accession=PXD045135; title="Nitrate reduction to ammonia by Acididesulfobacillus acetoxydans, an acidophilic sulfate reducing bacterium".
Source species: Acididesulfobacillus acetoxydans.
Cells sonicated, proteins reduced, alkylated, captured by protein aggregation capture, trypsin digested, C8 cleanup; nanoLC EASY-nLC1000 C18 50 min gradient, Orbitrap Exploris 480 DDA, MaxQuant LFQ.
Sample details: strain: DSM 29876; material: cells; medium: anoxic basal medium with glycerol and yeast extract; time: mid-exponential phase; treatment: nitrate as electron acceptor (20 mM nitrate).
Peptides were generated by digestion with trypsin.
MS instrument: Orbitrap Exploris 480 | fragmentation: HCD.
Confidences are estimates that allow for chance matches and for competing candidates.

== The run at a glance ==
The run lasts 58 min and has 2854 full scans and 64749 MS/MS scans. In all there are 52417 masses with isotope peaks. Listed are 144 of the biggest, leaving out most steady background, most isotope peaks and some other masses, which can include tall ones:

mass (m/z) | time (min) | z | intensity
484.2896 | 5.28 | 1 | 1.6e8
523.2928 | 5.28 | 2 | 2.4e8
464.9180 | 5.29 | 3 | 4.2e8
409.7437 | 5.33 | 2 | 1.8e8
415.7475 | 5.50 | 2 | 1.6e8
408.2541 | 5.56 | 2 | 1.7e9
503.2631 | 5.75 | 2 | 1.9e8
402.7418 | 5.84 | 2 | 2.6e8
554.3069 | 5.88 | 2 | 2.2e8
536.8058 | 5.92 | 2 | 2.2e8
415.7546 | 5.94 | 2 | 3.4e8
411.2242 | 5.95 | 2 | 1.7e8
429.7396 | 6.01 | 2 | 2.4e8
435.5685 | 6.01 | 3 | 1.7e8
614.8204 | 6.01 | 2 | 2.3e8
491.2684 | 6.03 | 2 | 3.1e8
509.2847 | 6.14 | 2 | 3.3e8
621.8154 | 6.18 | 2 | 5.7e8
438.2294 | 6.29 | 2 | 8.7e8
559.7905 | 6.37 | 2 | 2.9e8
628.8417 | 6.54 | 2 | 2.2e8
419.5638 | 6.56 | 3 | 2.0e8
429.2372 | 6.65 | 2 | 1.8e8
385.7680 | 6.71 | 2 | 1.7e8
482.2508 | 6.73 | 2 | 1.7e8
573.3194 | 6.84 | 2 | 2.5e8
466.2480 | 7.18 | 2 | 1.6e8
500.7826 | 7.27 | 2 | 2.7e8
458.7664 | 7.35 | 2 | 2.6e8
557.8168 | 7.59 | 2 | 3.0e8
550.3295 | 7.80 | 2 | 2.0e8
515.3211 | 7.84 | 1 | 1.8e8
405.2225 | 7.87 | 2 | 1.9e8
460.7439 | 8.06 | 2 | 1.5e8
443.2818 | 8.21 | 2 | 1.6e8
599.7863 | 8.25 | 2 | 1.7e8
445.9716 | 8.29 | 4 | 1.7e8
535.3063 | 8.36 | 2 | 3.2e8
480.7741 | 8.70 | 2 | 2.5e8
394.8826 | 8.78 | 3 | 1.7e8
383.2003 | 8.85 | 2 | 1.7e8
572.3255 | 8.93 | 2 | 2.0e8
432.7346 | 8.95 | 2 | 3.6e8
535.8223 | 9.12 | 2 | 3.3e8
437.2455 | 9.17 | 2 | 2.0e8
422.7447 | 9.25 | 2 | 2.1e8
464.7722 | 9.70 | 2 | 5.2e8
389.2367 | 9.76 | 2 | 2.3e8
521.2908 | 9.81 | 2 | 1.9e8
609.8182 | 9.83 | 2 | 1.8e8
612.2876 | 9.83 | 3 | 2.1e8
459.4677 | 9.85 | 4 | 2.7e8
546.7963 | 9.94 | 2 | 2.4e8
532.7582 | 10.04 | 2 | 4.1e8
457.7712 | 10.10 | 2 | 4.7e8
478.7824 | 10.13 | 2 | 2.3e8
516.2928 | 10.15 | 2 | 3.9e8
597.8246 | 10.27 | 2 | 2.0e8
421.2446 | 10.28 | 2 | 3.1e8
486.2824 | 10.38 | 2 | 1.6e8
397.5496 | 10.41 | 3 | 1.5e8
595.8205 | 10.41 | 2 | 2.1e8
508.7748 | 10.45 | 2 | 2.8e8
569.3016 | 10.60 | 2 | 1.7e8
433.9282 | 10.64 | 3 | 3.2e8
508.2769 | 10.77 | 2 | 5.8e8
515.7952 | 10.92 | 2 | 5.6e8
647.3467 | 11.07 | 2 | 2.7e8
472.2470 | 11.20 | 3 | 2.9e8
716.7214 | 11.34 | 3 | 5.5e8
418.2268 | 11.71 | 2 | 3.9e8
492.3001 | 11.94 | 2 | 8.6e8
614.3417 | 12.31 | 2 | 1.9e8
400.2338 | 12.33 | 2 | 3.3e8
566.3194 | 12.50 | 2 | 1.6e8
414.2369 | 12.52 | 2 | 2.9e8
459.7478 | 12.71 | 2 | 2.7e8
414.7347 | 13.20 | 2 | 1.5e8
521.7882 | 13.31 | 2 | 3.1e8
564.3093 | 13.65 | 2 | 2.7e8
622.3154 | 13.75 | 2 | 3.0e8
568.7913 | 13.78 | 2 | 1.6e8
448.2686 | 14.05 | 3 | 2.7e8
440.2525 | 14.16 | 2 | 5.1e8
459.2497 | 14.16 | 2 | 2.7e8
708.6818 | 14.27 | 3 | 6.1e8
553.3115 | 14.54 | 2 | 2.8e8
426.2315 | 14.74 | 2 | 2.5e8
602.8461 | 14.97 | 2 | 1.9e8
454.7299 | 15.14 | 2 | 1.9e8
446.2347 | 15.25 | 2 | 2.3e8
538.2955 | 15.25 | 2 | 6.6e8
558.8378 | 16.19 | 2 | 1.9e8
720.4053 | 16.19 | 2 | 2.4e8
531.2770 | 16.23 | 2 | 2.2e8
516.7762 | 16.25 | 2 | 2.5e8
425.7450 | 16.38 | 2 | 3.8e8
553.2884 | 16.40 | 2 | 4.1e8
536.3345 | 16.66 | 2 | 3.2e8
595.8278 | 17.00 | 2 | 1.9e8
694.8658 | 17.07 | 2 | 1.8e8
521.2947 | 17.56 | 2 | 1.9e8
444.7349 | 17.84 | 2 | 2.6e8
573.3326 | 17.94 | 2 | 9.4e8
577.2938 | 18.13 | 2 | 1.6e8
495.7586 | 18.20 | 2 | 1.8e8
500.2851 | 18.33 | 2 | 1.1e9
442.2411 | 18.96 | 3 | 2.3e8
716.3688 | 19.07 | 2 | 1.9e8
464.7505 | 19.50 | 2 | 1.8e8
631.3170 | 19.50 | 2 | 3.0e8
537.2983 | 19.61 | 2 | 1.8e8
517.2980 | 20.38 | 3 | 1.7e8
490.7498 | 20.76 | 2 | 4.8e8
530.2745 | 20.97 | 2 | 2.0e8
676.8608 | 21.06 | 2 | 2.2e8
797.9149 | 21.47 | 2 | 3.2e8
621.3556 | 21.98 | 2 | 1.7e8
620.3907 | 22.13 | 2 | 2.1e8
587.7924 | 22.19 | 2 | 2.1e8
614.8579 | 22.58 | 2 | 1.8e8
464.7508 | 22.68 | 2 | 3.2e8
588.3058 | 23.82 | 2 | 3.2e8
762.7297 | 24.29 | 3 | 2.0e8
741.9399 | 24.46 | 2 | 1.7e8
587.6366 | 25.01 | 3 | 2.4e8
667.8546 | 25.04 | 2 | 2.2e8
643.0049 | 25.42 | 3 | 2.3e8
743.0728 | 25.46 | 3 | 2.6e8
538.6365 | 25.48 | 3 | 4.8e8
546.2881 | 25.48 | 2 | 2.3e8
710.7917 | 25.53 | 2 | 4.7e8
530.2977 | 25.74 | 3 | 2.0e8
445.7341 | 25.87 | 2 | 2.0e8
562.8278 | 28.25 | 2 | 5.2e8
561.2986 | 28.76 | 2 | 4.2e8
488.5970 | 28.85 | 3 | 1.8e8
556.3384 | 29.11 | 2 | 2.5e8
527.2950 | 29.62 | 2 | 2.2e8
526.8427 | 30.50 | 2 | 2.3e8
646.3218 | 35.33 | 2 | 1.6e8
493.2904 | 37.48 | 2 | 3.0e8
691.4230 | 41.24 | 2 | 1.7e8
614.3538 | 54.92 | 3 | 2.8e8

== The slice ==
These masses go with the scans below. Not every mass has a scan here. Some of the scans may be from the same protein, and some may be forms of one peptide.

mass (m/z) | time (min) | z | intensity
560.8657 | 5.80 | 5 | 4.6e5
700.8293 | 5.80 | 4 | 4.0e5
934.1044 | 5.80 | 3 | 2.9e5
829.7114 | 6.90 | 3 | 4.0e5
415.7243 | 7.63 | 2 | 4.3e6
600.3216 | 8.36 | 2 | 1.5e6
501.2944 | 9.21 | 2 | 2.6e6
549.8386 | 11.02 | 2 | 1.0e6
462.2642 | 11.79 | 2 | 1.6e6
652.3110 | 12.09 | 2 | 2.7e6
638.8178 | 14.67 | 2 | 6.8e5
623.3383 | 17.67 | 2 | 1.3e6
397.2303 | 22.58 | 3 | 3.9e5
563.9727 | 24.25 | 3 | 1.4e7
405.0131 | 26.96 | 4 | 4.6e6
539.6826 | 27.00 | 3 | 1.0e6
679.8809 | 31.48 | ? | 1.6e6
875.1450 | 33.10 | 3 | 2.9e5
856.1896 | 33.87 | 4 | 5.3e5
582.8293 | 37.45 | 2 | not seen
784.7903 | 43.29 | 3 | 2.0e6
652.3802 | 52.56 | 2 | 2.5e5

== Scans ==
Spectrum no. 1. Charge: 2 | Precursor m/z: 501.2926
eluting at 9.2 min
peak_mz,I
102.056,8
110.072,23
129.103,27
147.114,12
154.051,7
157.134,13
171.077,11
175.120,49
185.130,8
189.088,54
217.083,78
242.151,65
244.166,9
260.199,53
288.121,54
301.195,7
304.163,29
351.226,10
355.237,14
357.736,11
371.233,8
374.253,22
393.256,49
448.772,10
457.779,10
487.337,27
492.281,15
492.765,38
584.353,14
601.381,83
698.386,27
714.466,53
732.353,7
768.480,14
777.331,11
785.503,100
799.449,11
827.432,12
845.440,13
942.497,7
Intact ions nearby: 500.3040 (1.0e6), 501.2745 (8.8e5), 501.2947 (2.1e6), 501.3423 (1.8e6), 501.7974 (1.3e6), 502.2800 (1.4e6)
Candidate peptides:
1. SEALNLAKR (confident, 99%)
Fragment assignments:
- imm E, 102.06
- int. AL-CO, 157.13
- y1, 175.12
- int. AL, 185.13
- a2, 189.09
- b2, 217.08
- b3, 288.12
- y5++, 301.20
- y6++, 357.74
- y3, 374.25
- y7++, 393.26
- y8-H2O++, 448.77
- y8++, 457.78
- y4, 487.34
- y5-NH3, 584.35
- y5, 601.38
- y6, 714.47
- y7-NH3, 768.48
- y7, 785.50
Looks chimeric with: RLEGLEER (2+), giving y2 304.16, b6 698.39, y6 732.35, b7 827.43, y7 845.44

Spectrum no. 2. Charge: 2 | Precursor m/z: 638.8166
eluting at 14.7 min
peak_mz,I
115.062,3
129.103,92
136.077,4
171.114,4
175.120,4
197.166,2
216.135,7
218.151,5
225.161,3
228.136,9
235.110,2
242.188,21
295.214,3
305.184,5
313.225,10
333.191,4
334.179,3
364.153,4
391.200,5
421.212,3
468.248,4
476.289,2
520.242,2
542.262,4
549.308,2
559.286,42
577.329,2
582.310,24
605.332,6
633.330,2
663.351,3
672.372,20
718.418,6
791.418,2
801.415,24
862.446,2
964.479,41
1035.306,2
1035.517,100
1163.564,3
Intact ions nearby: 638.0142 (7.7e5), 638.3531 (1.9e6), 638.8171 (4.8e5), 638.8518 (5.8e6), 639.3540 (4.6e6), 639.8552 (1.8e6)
Candidate peptides:
1. IGDEAQGTAWTK (probable, 90%)
Fragment assignments:
- y1-H2O, 129.10
- b2, 171.11
- y6, 663.35
- y7, 791.42
- y8, 862.45

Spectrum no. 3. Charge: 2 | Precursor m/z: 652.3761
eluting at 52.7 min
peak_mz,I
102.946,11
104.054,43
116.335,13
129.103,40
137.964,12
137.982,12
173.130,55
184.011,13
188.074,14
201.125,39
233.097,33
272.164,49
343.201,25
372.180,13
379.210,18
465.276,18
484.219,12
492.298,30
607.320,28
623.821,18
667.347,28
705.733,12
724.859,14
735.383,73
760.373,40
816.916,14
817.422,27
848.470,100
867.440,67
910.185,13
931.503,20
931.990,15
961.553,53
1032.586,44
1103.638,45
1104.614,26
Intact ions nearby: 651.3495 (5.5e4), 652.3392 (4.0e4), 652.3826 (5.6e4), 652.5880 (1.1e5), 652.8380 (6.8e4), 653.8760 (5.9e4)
Candidate peptides:
1. SLAALLQDLGFR (confident, 99%)
Fragment assignments:
- a2, 173.13
- b2, 201.13
- b3, 272.16
- b4, 343.20
- y3, 379.21
- y4, 492.30
- y5, 607.32
- y6, 735.38
- y7, 848.47
- y8, 961.55
- y9, 1032.59
- y10, 1103.64

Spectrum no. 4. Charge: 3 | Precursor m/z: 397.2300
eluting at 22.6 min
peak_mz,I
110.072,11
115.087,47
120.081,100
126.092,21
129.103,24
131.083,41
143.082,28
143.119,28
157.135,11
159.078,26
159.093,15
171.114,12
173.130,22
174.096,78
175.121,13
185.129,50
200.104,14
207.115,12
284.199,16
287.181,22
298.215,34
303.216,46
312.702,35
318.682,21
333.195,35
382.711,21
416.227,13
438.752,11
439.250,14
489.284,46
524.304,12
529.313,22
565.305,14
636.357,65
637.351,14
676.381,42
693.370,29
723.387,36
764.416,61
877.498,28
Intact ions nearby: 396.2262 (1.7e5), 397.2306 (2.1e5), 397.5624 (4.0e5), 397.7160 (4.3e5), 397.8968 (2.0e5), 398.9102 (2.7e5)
Candidate peptides:
1. AAGLLAQFDKR (confident, 99%)
Fragment assignments:
- a2, 115.09
- imm F, 120.08
- b2, 143.08
- y1, 175.12
- b3, 200.10
- int. GLL, 284.20
- int. LLA, 298.22
- y2, 303.22
- y6++, 382.71
- y7++, 439.25
- y9++, 524.30
- y4, 565.31
- y5, 693.37
- y6, 764.42
- y7, 877.50

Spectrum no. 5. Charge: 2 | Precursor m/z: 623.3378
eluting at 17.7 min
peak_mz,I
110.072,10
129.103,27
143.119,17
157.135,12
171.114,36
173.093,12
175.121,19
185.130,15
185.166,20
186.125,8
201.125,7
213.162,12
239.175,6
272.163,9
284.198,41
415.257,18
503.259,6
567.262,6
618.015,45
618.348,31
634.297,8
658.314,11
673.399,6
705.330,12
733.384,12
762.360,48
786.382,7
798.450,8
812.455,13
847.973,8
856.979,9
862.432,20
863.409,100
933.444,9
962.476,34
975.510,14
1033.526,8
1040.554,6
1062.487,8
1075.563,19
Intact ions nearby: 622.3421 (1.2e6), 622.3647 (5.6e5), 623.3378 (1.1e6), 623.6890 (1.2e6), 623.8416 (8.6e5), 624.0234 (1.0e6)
Candidate peptides:
1. AVLVTGAMQAER (confident, 99%)
Fragment assignments:
- a2, 143.12
- b2, 171.11
- y1, 175.12
- int. VL-CO, 185.17
- int. VT, 201.13
- int. VL, 213.16
- b3, 284.20
- y4, 503.26
- y5, 634.30
- y7, 762.36
- y8, 863.41
- y9, 962.48
- y10, 1075.56
Looks chimeric with: TAVIEGDIATTR (2+), giving b2 173.09, b3 272.16, y7 733.38, y8 862.43, y9 975.51

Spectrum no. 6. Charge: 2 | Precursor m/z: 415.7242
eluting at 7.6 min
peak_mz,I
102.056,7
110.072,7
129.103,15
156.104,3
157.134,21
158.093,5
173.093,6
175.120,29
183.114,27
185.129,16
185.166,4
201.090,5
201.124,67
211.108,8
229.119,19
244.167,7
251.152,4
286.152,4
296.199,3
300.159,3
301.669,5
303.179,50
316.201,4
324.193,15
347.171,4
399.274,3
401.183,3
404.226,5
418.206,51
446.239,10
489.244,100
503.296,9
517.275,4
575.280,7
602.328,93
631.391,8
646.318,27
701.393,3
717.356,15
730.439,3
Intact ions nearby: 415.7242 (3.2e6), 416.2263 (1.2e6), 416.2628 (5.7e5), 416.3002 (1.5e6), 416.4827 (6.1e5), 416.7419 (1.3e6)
Candidate peptides:
1. EVLADGAR (confident, 99%)
Fragment assignments:
- a1, 102.06
- int. LA-CO, 157.13
- y1-NH3, 158.09
- y1, 175.12
- int. LA, 185.13
- a2, 201.12
- b2-H2O, 211.11
- b2, 229.12
- y3-NH3, 286.15
- int. LAD, 300.16
- y6++, 301.67
- y3, 303.18
- b3-H2O, 324.19
- y4-NH3, 401.18
- y4, 418.21
- y5, 489.24
- y6, 602.33
- y7, 701.39

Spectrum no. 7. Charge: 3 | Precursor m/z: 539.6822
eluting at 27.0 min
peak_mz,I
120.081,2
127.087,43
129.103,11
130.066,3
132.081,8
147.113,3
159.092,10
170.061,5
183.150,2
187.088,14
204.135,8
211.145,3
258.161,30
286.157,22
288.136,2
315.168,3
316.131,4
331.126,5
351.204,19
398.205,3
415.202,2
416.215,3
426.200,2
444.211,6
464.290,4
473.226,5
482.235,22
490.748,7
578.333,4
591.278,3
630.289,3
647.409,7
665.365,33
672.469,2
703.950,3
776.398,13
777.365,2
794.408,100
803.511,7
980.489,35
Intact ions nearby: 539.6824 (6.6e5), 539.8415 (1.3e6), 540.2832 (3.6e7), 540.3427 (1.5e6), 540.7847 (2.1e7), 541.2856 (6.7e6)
Candidate peptides:
1. PLIPLRPLLEATRK (probable, 90%)
Fragment assignments:
- y1-H2O, 129.10
- y1, 147.11
- a2, 183.15
- b2, 211.15
- y8++, 464.29
- y11++, 647.41
- y12++, 703.95
Looks chimeric with: VWESNIFGK (2+), giving y2 204.14, b2 286.16, y3 351.20, b3 415.20, y5 578.33, y6 665.37, y7 794.41, y8 980.49

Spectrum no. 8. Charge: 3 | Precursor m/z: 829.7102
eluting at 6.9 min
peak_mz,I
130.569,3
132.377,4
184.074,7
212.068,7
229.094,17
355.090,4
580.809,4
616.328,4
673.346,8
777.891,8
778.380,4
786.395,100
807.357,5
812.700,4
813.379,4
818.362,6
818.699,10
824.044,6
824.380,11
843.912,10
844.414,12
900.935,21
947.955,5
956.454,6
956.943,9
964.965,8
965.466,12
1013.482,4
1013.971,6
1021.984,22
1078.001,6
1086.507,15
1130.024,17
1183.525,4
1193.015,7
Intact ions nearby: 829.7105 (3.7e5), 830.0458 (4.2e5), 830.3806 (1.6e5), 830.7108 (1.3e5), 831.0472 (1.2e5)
Candidate peptides:
1. NNSENQNDPENAGSEGKEERLR (probable, 90%)
Fragment assignments:
- b2-NH3, 212.07
- b2, 229.09
- y10++, 580.81
- y11++, 616.33
- y12++, 673.35
- y14-NH3++, 777.89
- y14++, 786.40
- parent-NH3+++, 824.04
- parent-NH3+++ isotope, 824.38
- y15++, 843.91
- y15++ isotope, 844.41
- y16++, 900.94
- y17-NH3++, 956.45
- y17++, 964.97
- y17++ isotope, 965.47
- y18-NH3++, 1013.48
- y18++, 1021.98
- y19-NH3++, 1078.00
- y19++, 1086.51
- y20++, 1130.02

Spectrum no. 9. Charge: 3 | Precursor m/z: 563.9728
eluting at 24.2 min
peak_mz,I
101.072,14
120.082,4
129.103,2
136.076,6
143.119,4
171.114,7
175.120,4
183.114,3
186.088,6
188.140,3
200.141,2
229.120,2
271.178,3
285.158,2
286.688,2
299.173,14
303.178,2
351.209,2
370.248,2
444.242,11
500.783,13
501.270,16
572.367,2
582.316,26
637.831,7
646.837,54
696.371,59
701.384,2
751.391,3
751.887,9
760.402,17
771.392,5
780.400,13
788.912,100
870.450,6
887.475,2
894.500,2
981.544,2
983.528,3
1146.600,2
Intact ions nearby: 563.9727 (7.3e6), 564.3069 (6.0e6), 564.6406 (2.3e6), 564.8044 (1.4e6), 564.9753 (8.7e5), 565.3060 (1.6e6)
Candidate peptides:
1. IGQVEYLGEELRQR (confident, 99%)
Fragment assignments:
- imm Q, 101.07
- imm Y, 136.08
- a2, 143.12
- b2, 171.11
- y1, 175.12
- int. GQ, 186.09
- int. VE, 229.12
- a3, 271.18
- int. GQV, 285.16
- y4++, 286.69
- b3, 299.17
- y2, 303.18
- y5++, 351.21
- y7++, 444.24
- y8++, 500.78
- y4, 572.37
- y9++, 582.32
- y10-H2O++, 637.83
- y10++, 646.84
- y11++, 696.37
- y12-H2O++, 751.39
- y12-NH3++, 751.89
- y12++, 760.40
- y13-NH3++, 780.40
- y13++, 788.91
- y7-NH3, 870.45
- y7, 887.48
- y8-NH3, 983.53
- y9-NH3, 1146.60

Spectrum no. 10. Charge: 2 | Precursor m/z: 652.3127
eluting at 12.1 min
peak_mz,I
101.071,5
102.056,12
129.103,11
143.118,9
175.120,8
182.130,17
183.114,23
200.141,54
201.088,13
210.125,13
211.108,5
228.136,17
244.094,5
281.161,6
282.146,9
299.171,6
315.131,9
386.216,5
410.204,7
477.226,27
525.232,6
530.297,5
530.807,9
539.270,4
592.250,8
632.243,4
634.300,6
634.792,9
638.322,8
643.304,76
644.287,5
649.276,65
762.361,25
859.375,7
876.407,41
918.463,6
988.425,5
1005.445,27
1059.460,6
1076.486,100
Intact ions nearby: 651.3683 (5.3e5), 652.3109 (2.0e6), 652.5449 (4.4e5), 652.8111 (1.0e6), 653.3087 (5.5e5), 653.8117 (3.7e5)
Candidate peptides:
1. QVAENLGDNGMR (confident, 99%)
Fragment assignments:
- a1, 101.07
- imm E, 102.06
- y1, 175.12
- a2, 200.14
- int. AE, 201.09
- b2-H2O, 210.13
- b2-NH3, 211.11
- b2, 228.14
- int. EN, 244.09
- b3-H2O, 281.16
- b3-NH3, 282.15
- b3, 299.17
- int. AEN, 315.13
- b4-H2O, 410.20
- y4, 477.23
- b5-NH3, 525.23
- y5, 592.25
- y6-NH3, 632.24
- b6-NH3, 638.32
- parent-H2O++, 643.30
- y6, 649.28
- y7, 762.36
- y8-NH3, 859.38
- y8, 876.41
- y9-NH3, 988.43
- y9, 1005.45
- y10-NH3, 1059.46
- y10, 1076.49

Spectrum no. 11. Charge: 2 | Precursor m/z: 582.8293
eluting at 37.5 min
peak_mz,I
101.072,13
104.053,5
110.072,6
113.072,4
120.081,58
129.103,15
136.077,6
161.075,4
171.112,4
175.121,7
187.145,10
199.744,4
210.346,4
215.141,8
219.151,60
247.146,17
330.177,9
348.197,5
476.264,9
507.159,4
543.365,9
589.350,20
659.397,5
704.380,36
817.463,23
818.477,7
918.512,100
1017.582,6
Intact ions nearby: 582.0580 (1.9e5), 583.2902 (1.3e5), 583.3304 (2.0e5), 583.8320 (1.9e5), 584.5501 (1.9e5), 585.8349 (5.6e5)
Candidate peptides:
1. FVTLDLMGLR (confident, 99%)
Fragment assignments:
- imm M, 104.05
- imm F, 120.08
- int. GL, 171.11
- y1, 175.12
- int. TL-CO, 187.15
- int. TL, 215.14
- a2, 219.15
- b2, 247.15
- b3, 348.20
- y4, 476.26
- y5, 589.35
- y6, 704.38
- y7, 817.46
- y8, 918.51
- y9, 1017.58

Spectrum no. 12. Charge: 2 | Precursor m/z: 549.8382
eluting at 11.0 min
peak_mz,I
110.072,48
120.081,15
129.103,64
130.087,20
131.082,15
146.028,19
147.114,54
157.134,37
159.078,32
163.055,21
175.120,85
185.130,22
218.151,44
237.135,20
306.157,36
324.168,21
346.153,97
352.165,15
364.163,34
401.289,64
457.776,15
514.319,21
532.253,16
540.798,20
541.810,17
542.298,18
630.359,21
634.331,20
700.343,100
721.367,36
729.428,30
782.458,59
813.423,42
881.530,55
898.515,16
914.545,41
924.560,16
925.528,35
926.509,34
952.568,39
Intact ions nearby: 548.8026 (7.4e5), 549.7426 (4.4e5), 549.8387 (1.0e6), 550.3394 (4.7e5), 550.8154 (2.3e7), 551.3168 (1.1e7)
Candidate peptides:
1. ALAQRLEVAK (confident, 99%)
Fragment assignments:
- y1-H2O, 129.10
- y1-NH3, 130.09
- y1, 147.11
- a2, 157.13
- b2, 185.13
- y2, 218.15
- y8++, 457.78
- y9++, 514.32
- b7, 782.46
- b8, 881.53
- y8, 914.55
- b9, 952.57
Looks chimeric with: SAGRVNDLIR (2+), giving b2 159.08, y1 175.12, y3 401.29, y5 630.36, b7 700.34, y6 729.43, b8 813.42, b9 926.51

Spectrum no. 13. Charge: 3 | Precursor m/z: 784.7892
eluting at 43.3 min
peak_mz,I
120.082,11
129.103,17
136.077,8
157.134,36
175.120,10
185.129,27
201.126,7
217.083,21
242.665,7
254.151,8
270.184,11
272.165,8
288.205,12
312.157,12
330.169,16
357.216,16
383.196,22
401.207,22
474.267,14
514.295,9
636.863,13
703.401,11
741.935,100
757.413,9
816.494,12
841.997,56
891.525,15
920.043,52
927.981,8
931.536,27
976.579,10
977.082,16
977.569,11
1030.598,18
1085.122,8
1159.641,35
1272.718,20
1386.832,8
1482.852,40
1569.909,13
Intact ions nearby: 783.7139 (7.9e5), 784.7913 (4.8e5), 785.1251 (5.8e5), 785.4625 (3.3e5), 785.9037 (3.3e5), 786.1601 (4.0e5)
Candidate peptides:
1. ALSELGVLSPLLEVDLTKGEIR (confident, 99%)
Fragment assignments:
- a2, 157.13
- y1, 175.12
- b2, 185.13
- int. LS, 201.13
- int. SE, 217.08
- b3-H2O, 254.15
- int. LGV, 270.18
- b3, 272.17
- y2, 288.21
- int. LSE-H2O, 312.16
- int. LSE, 330.17
- int. GVLS, 357.22
- b4-H2O, 383.20
- b4, 401.21
- y4, 474.27
- b5, 514.30
- y11++, 636.86
- y6, 703.40
- y13++, 741.94
- y7, 816.49
- y15++, 842.00
- y16++, 891.53
- y17++, 920.04
- y8, 931.54
- y18++, 976.58
- y18++ isotope, 977.08
- y9, 1030.60
- y10, 1159.64
- y11, 1272.72
- y13, 1482.85
- y14, 1569.91

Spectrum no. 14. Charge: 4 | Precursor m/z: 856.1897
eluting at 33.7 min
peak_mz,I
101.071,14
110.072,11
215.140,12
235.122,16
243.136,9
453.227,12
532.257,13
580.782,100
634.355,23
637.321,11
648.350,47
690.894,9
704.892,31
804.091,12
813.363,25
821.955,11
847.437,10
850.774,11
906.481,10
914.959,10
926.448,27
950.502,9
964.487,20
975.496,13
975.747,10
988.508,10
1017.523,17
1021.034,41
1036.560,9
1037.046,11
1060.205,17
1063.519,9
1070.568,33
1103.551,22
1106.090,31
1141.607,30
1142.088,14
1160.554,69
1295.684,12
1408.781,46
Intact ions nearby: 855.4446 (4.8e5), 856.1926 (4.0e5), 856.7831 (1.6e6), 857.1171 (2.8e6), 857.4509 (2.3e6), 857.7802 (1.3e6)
Candidate peptides: no confident match

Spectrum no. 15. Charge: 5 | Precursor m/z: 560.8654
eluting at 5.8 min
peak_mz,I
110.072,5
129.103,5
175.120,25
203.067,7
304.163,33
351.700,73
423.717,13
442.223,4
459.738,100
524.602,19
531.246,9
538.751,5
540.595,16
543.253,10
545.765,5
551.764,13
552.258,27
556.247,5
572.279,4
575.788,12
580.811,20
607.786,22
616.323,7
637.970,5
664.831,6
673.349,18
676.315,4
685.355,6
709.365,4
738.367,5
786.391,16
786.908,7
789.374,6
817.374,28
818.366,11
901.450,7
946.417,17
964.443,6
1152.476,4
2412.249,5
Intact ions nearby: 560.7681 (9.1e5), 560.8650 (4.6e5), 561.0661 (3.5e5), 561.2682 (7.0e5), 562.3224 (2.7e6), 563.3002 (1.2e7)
Compared with scan 8, the neutral mass is about 313.18 Da heavier. The peaks in common include that scan's y10++, y11++, y12++ and y14++.
Candidate peptides:
1. ANKNNSENQNDPENAGSEGKEERLR (probable, 90%)
Fragment assignments:
- y1, 175.12
- y5++, 351.70
- y14+++, 524.60
- y10++, 580.81
- y11++, 616.32
- y12-NH3++, 664.83
- y12++, 673.35
- y14++, 786.39

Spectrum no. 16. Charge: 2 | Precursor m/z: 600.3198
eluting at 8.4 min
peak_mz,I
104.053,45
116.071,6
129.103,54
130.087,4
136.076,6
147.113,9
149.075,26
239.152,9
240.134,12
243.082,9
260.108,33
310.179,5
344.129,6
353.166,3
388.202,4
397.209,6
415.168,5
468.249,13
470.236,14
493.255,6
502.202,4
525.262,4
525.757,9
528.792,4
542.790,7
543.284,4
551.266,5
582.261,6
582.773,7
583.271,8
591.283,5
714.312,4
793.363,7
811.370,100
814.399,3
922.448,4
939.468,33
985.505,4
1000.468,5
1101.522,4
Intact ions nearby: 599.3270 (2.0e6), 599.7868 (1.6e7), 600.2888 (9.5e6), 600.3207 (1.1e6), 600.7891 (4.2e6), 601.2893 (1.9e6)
Candidate peptides:
1. LAEREEKEVP (possible, 60%)
2. something unlisted (possible, 40%)
Fragment assignments:
- y1, 116.07
- b8++, 493.26
- b9++, 542.79
- b8, 985.51
Looks chimeric with: MQKPMDASYK (2+), giving y1 147.11, b2 260.11, y2 310.18, b3 388.20, y3 397.21, y4 468.25, y5 583.27, y6 714.31, y7 811.37

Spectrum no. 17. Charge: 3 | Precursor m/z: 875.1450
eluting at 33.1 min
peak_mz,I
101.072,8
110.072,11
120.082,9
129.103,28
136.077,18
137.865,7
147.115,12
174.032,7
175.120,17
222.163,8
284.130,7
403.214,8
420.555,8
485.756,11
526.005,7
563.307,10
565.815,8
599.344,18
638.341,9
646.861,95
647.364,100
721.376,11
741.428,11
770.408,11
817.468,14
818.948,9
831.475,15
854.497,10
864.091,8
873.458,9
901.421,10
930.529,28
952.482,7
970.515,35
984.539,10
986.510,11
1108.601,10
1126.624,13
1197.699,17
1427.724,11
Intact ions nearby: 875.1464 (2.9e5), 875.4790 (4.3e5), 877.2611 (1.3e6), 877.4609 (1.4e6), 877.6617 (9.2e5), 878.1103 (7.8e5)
Candidate peptides:
1. LSRVDGIIAQGSNDPAVVQAIDSAVK (possible, 60%)
2. something unlisted (possible, 40%)
Fragment assignments:
- imm Q, 101.07
- y1-H2O, 129.10
- y1, 147.12
- b12++, 599.34
- b13-H2O++, 647.36
- b7, 741.43
- y8, 831.48
- b8, 854.50
- y9, 930.53
- b19-NH3++, 952.48
- y12, 1197.70

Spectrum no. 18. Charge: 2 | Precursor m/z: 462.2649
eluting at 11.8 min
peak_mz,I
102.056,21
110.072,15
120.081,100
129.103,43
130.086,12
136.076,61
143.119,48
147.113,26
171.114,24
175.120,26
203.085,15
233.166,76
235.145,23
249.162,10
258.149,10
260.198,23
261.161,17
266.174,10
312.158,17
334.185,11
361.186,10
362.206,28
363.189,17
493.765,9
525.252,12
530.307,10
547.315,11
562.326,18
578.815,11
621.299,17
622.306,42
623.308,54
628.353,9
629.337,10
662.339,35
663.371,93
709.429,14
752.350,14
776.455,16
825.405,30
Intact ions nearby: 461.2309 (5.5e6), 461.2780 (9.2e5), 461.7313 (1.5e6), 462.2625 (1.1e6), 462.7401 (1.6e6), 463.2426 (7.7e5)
Candidate peptides:
1. FLTTVSQK (confident, 99%)
Fragment assignments:
- imm F, 120.08
- y1-H2O, 129.10
- y1-NH3, 130.09
- y1, 147.11
- a2, 233.17
- y2-NH3, 258.15
- b2, 261.16
- b3, 362.21
- b5, 562.33
- y6, 663.37
- y7, 776.46
Looks chimeric with: VYDALSEK (2+), giving y3 363.19, y5 547.32, y6 662.34, y7 825.41

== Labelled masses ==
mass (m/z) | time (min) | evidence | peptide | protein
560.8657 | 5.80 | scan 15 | ANKNNSENQNDPENAGSEGKEERLR | NAD synthase (A0A8S0Y3A7)
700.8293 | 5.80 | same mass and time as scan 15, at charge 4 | ANKNNSENQNDPENAGSEGKEERLR | NAD synthase (A0A8S0Y3A7)
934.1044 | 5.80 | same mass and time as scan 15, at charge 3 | ANKNNSENQNDPENAGSEGKEERLR | NAD synthase (A0A8S0Y3A7)
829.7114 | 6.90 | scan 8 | NNSENQNDPENAGSEGKEERLR | NAD synthase (A0A8S0Y3A7)
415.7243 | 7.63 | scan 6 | EVLADGAR | NAD synthase (A0A8S0Y3A7)
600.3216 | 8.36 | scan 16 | LAEREEKEVP (uncertain) | Trp repressor protein (A0A8S0WQ63), if the peptide is right
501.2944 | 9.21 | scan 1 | SEALNLAKR | NAD synthase (A0A8S0Y3A7)
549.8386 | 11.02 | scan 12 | ALAQRLEVAK | Trp repressor protein (A0A8S0WQ63)
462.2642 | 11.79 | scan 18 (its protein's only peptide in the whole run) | FLTTVSQK | Na+/Pi-cotransporter protein (A0A8S0Y1N0) (rests on one peptide)
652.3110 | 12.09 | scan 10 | QVAENLGDNGMR | Bacterial group 1 Ig-like protein (A0A8S0XCA5)
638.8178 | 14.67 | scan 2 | IGDEAQGTAWTK | Uncharacterized protein (A0A8S0WWI2)
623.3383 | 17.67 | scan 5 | AVLVTGAMQAER | NAD synthase (A0A8S0Y3A7)
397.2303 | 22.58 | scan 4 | AAGLLAQFDKR | Bacterial group 1 Ig-like protein (A0A8S0XCA5)
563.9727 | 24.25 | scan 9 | IGQVEYLGEELRQR | tnaA
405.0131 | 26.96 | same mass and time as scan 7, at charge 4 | PLIPLRPLLEATRK | Fructose-bisphosphate aldolase class-II (A0A8S0XD28)
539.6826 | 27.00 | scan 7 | PLIPLRPLLEATRK | Fructose-bisphosphate aldolase class-II (A0A8S0XD28)
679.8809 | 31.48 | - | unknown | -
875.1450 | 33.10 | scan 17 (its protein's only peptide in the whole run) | LSRVDGIIAQGSNDPAVVQAIDSAVK (uncertain) | Monosaccharide ABC transporter substrate-binding protein, CUT2 (A0A8S0XV47), if the peptide is right (rests on one peptide)
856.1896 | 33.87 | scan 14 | unknown | -
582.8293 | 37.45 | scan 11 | FVTLDLMGLR | NAD synthase (A0A8S0Y3A7)
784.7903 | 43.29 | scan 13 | ALSELGVLSPLLEVDLTKGEIR | NAD synthase (A0A8S0Y3A7)
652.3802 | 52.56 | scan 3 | SLAALLQDLGFR | NAD synthase (A0A8S0Y3A7)

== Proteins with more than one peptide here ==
- Scans 1, 3, 5, 6, 8, 11, 13 and 15: 8 peptides of NAD synthase (DEACI_2545, A0A8S0Y3A7). These scans cover residues 2-26, 54-73, 76-84, 151-172 and 251-272 of its 283 residues.
- Scans 4 and 10: 2 peptides of Bacterial group 1 Ig-like protein (DEACI_2012, A0A8S0XCA5). These scans cover residues 74-84 and 276-287 of its 589 residues.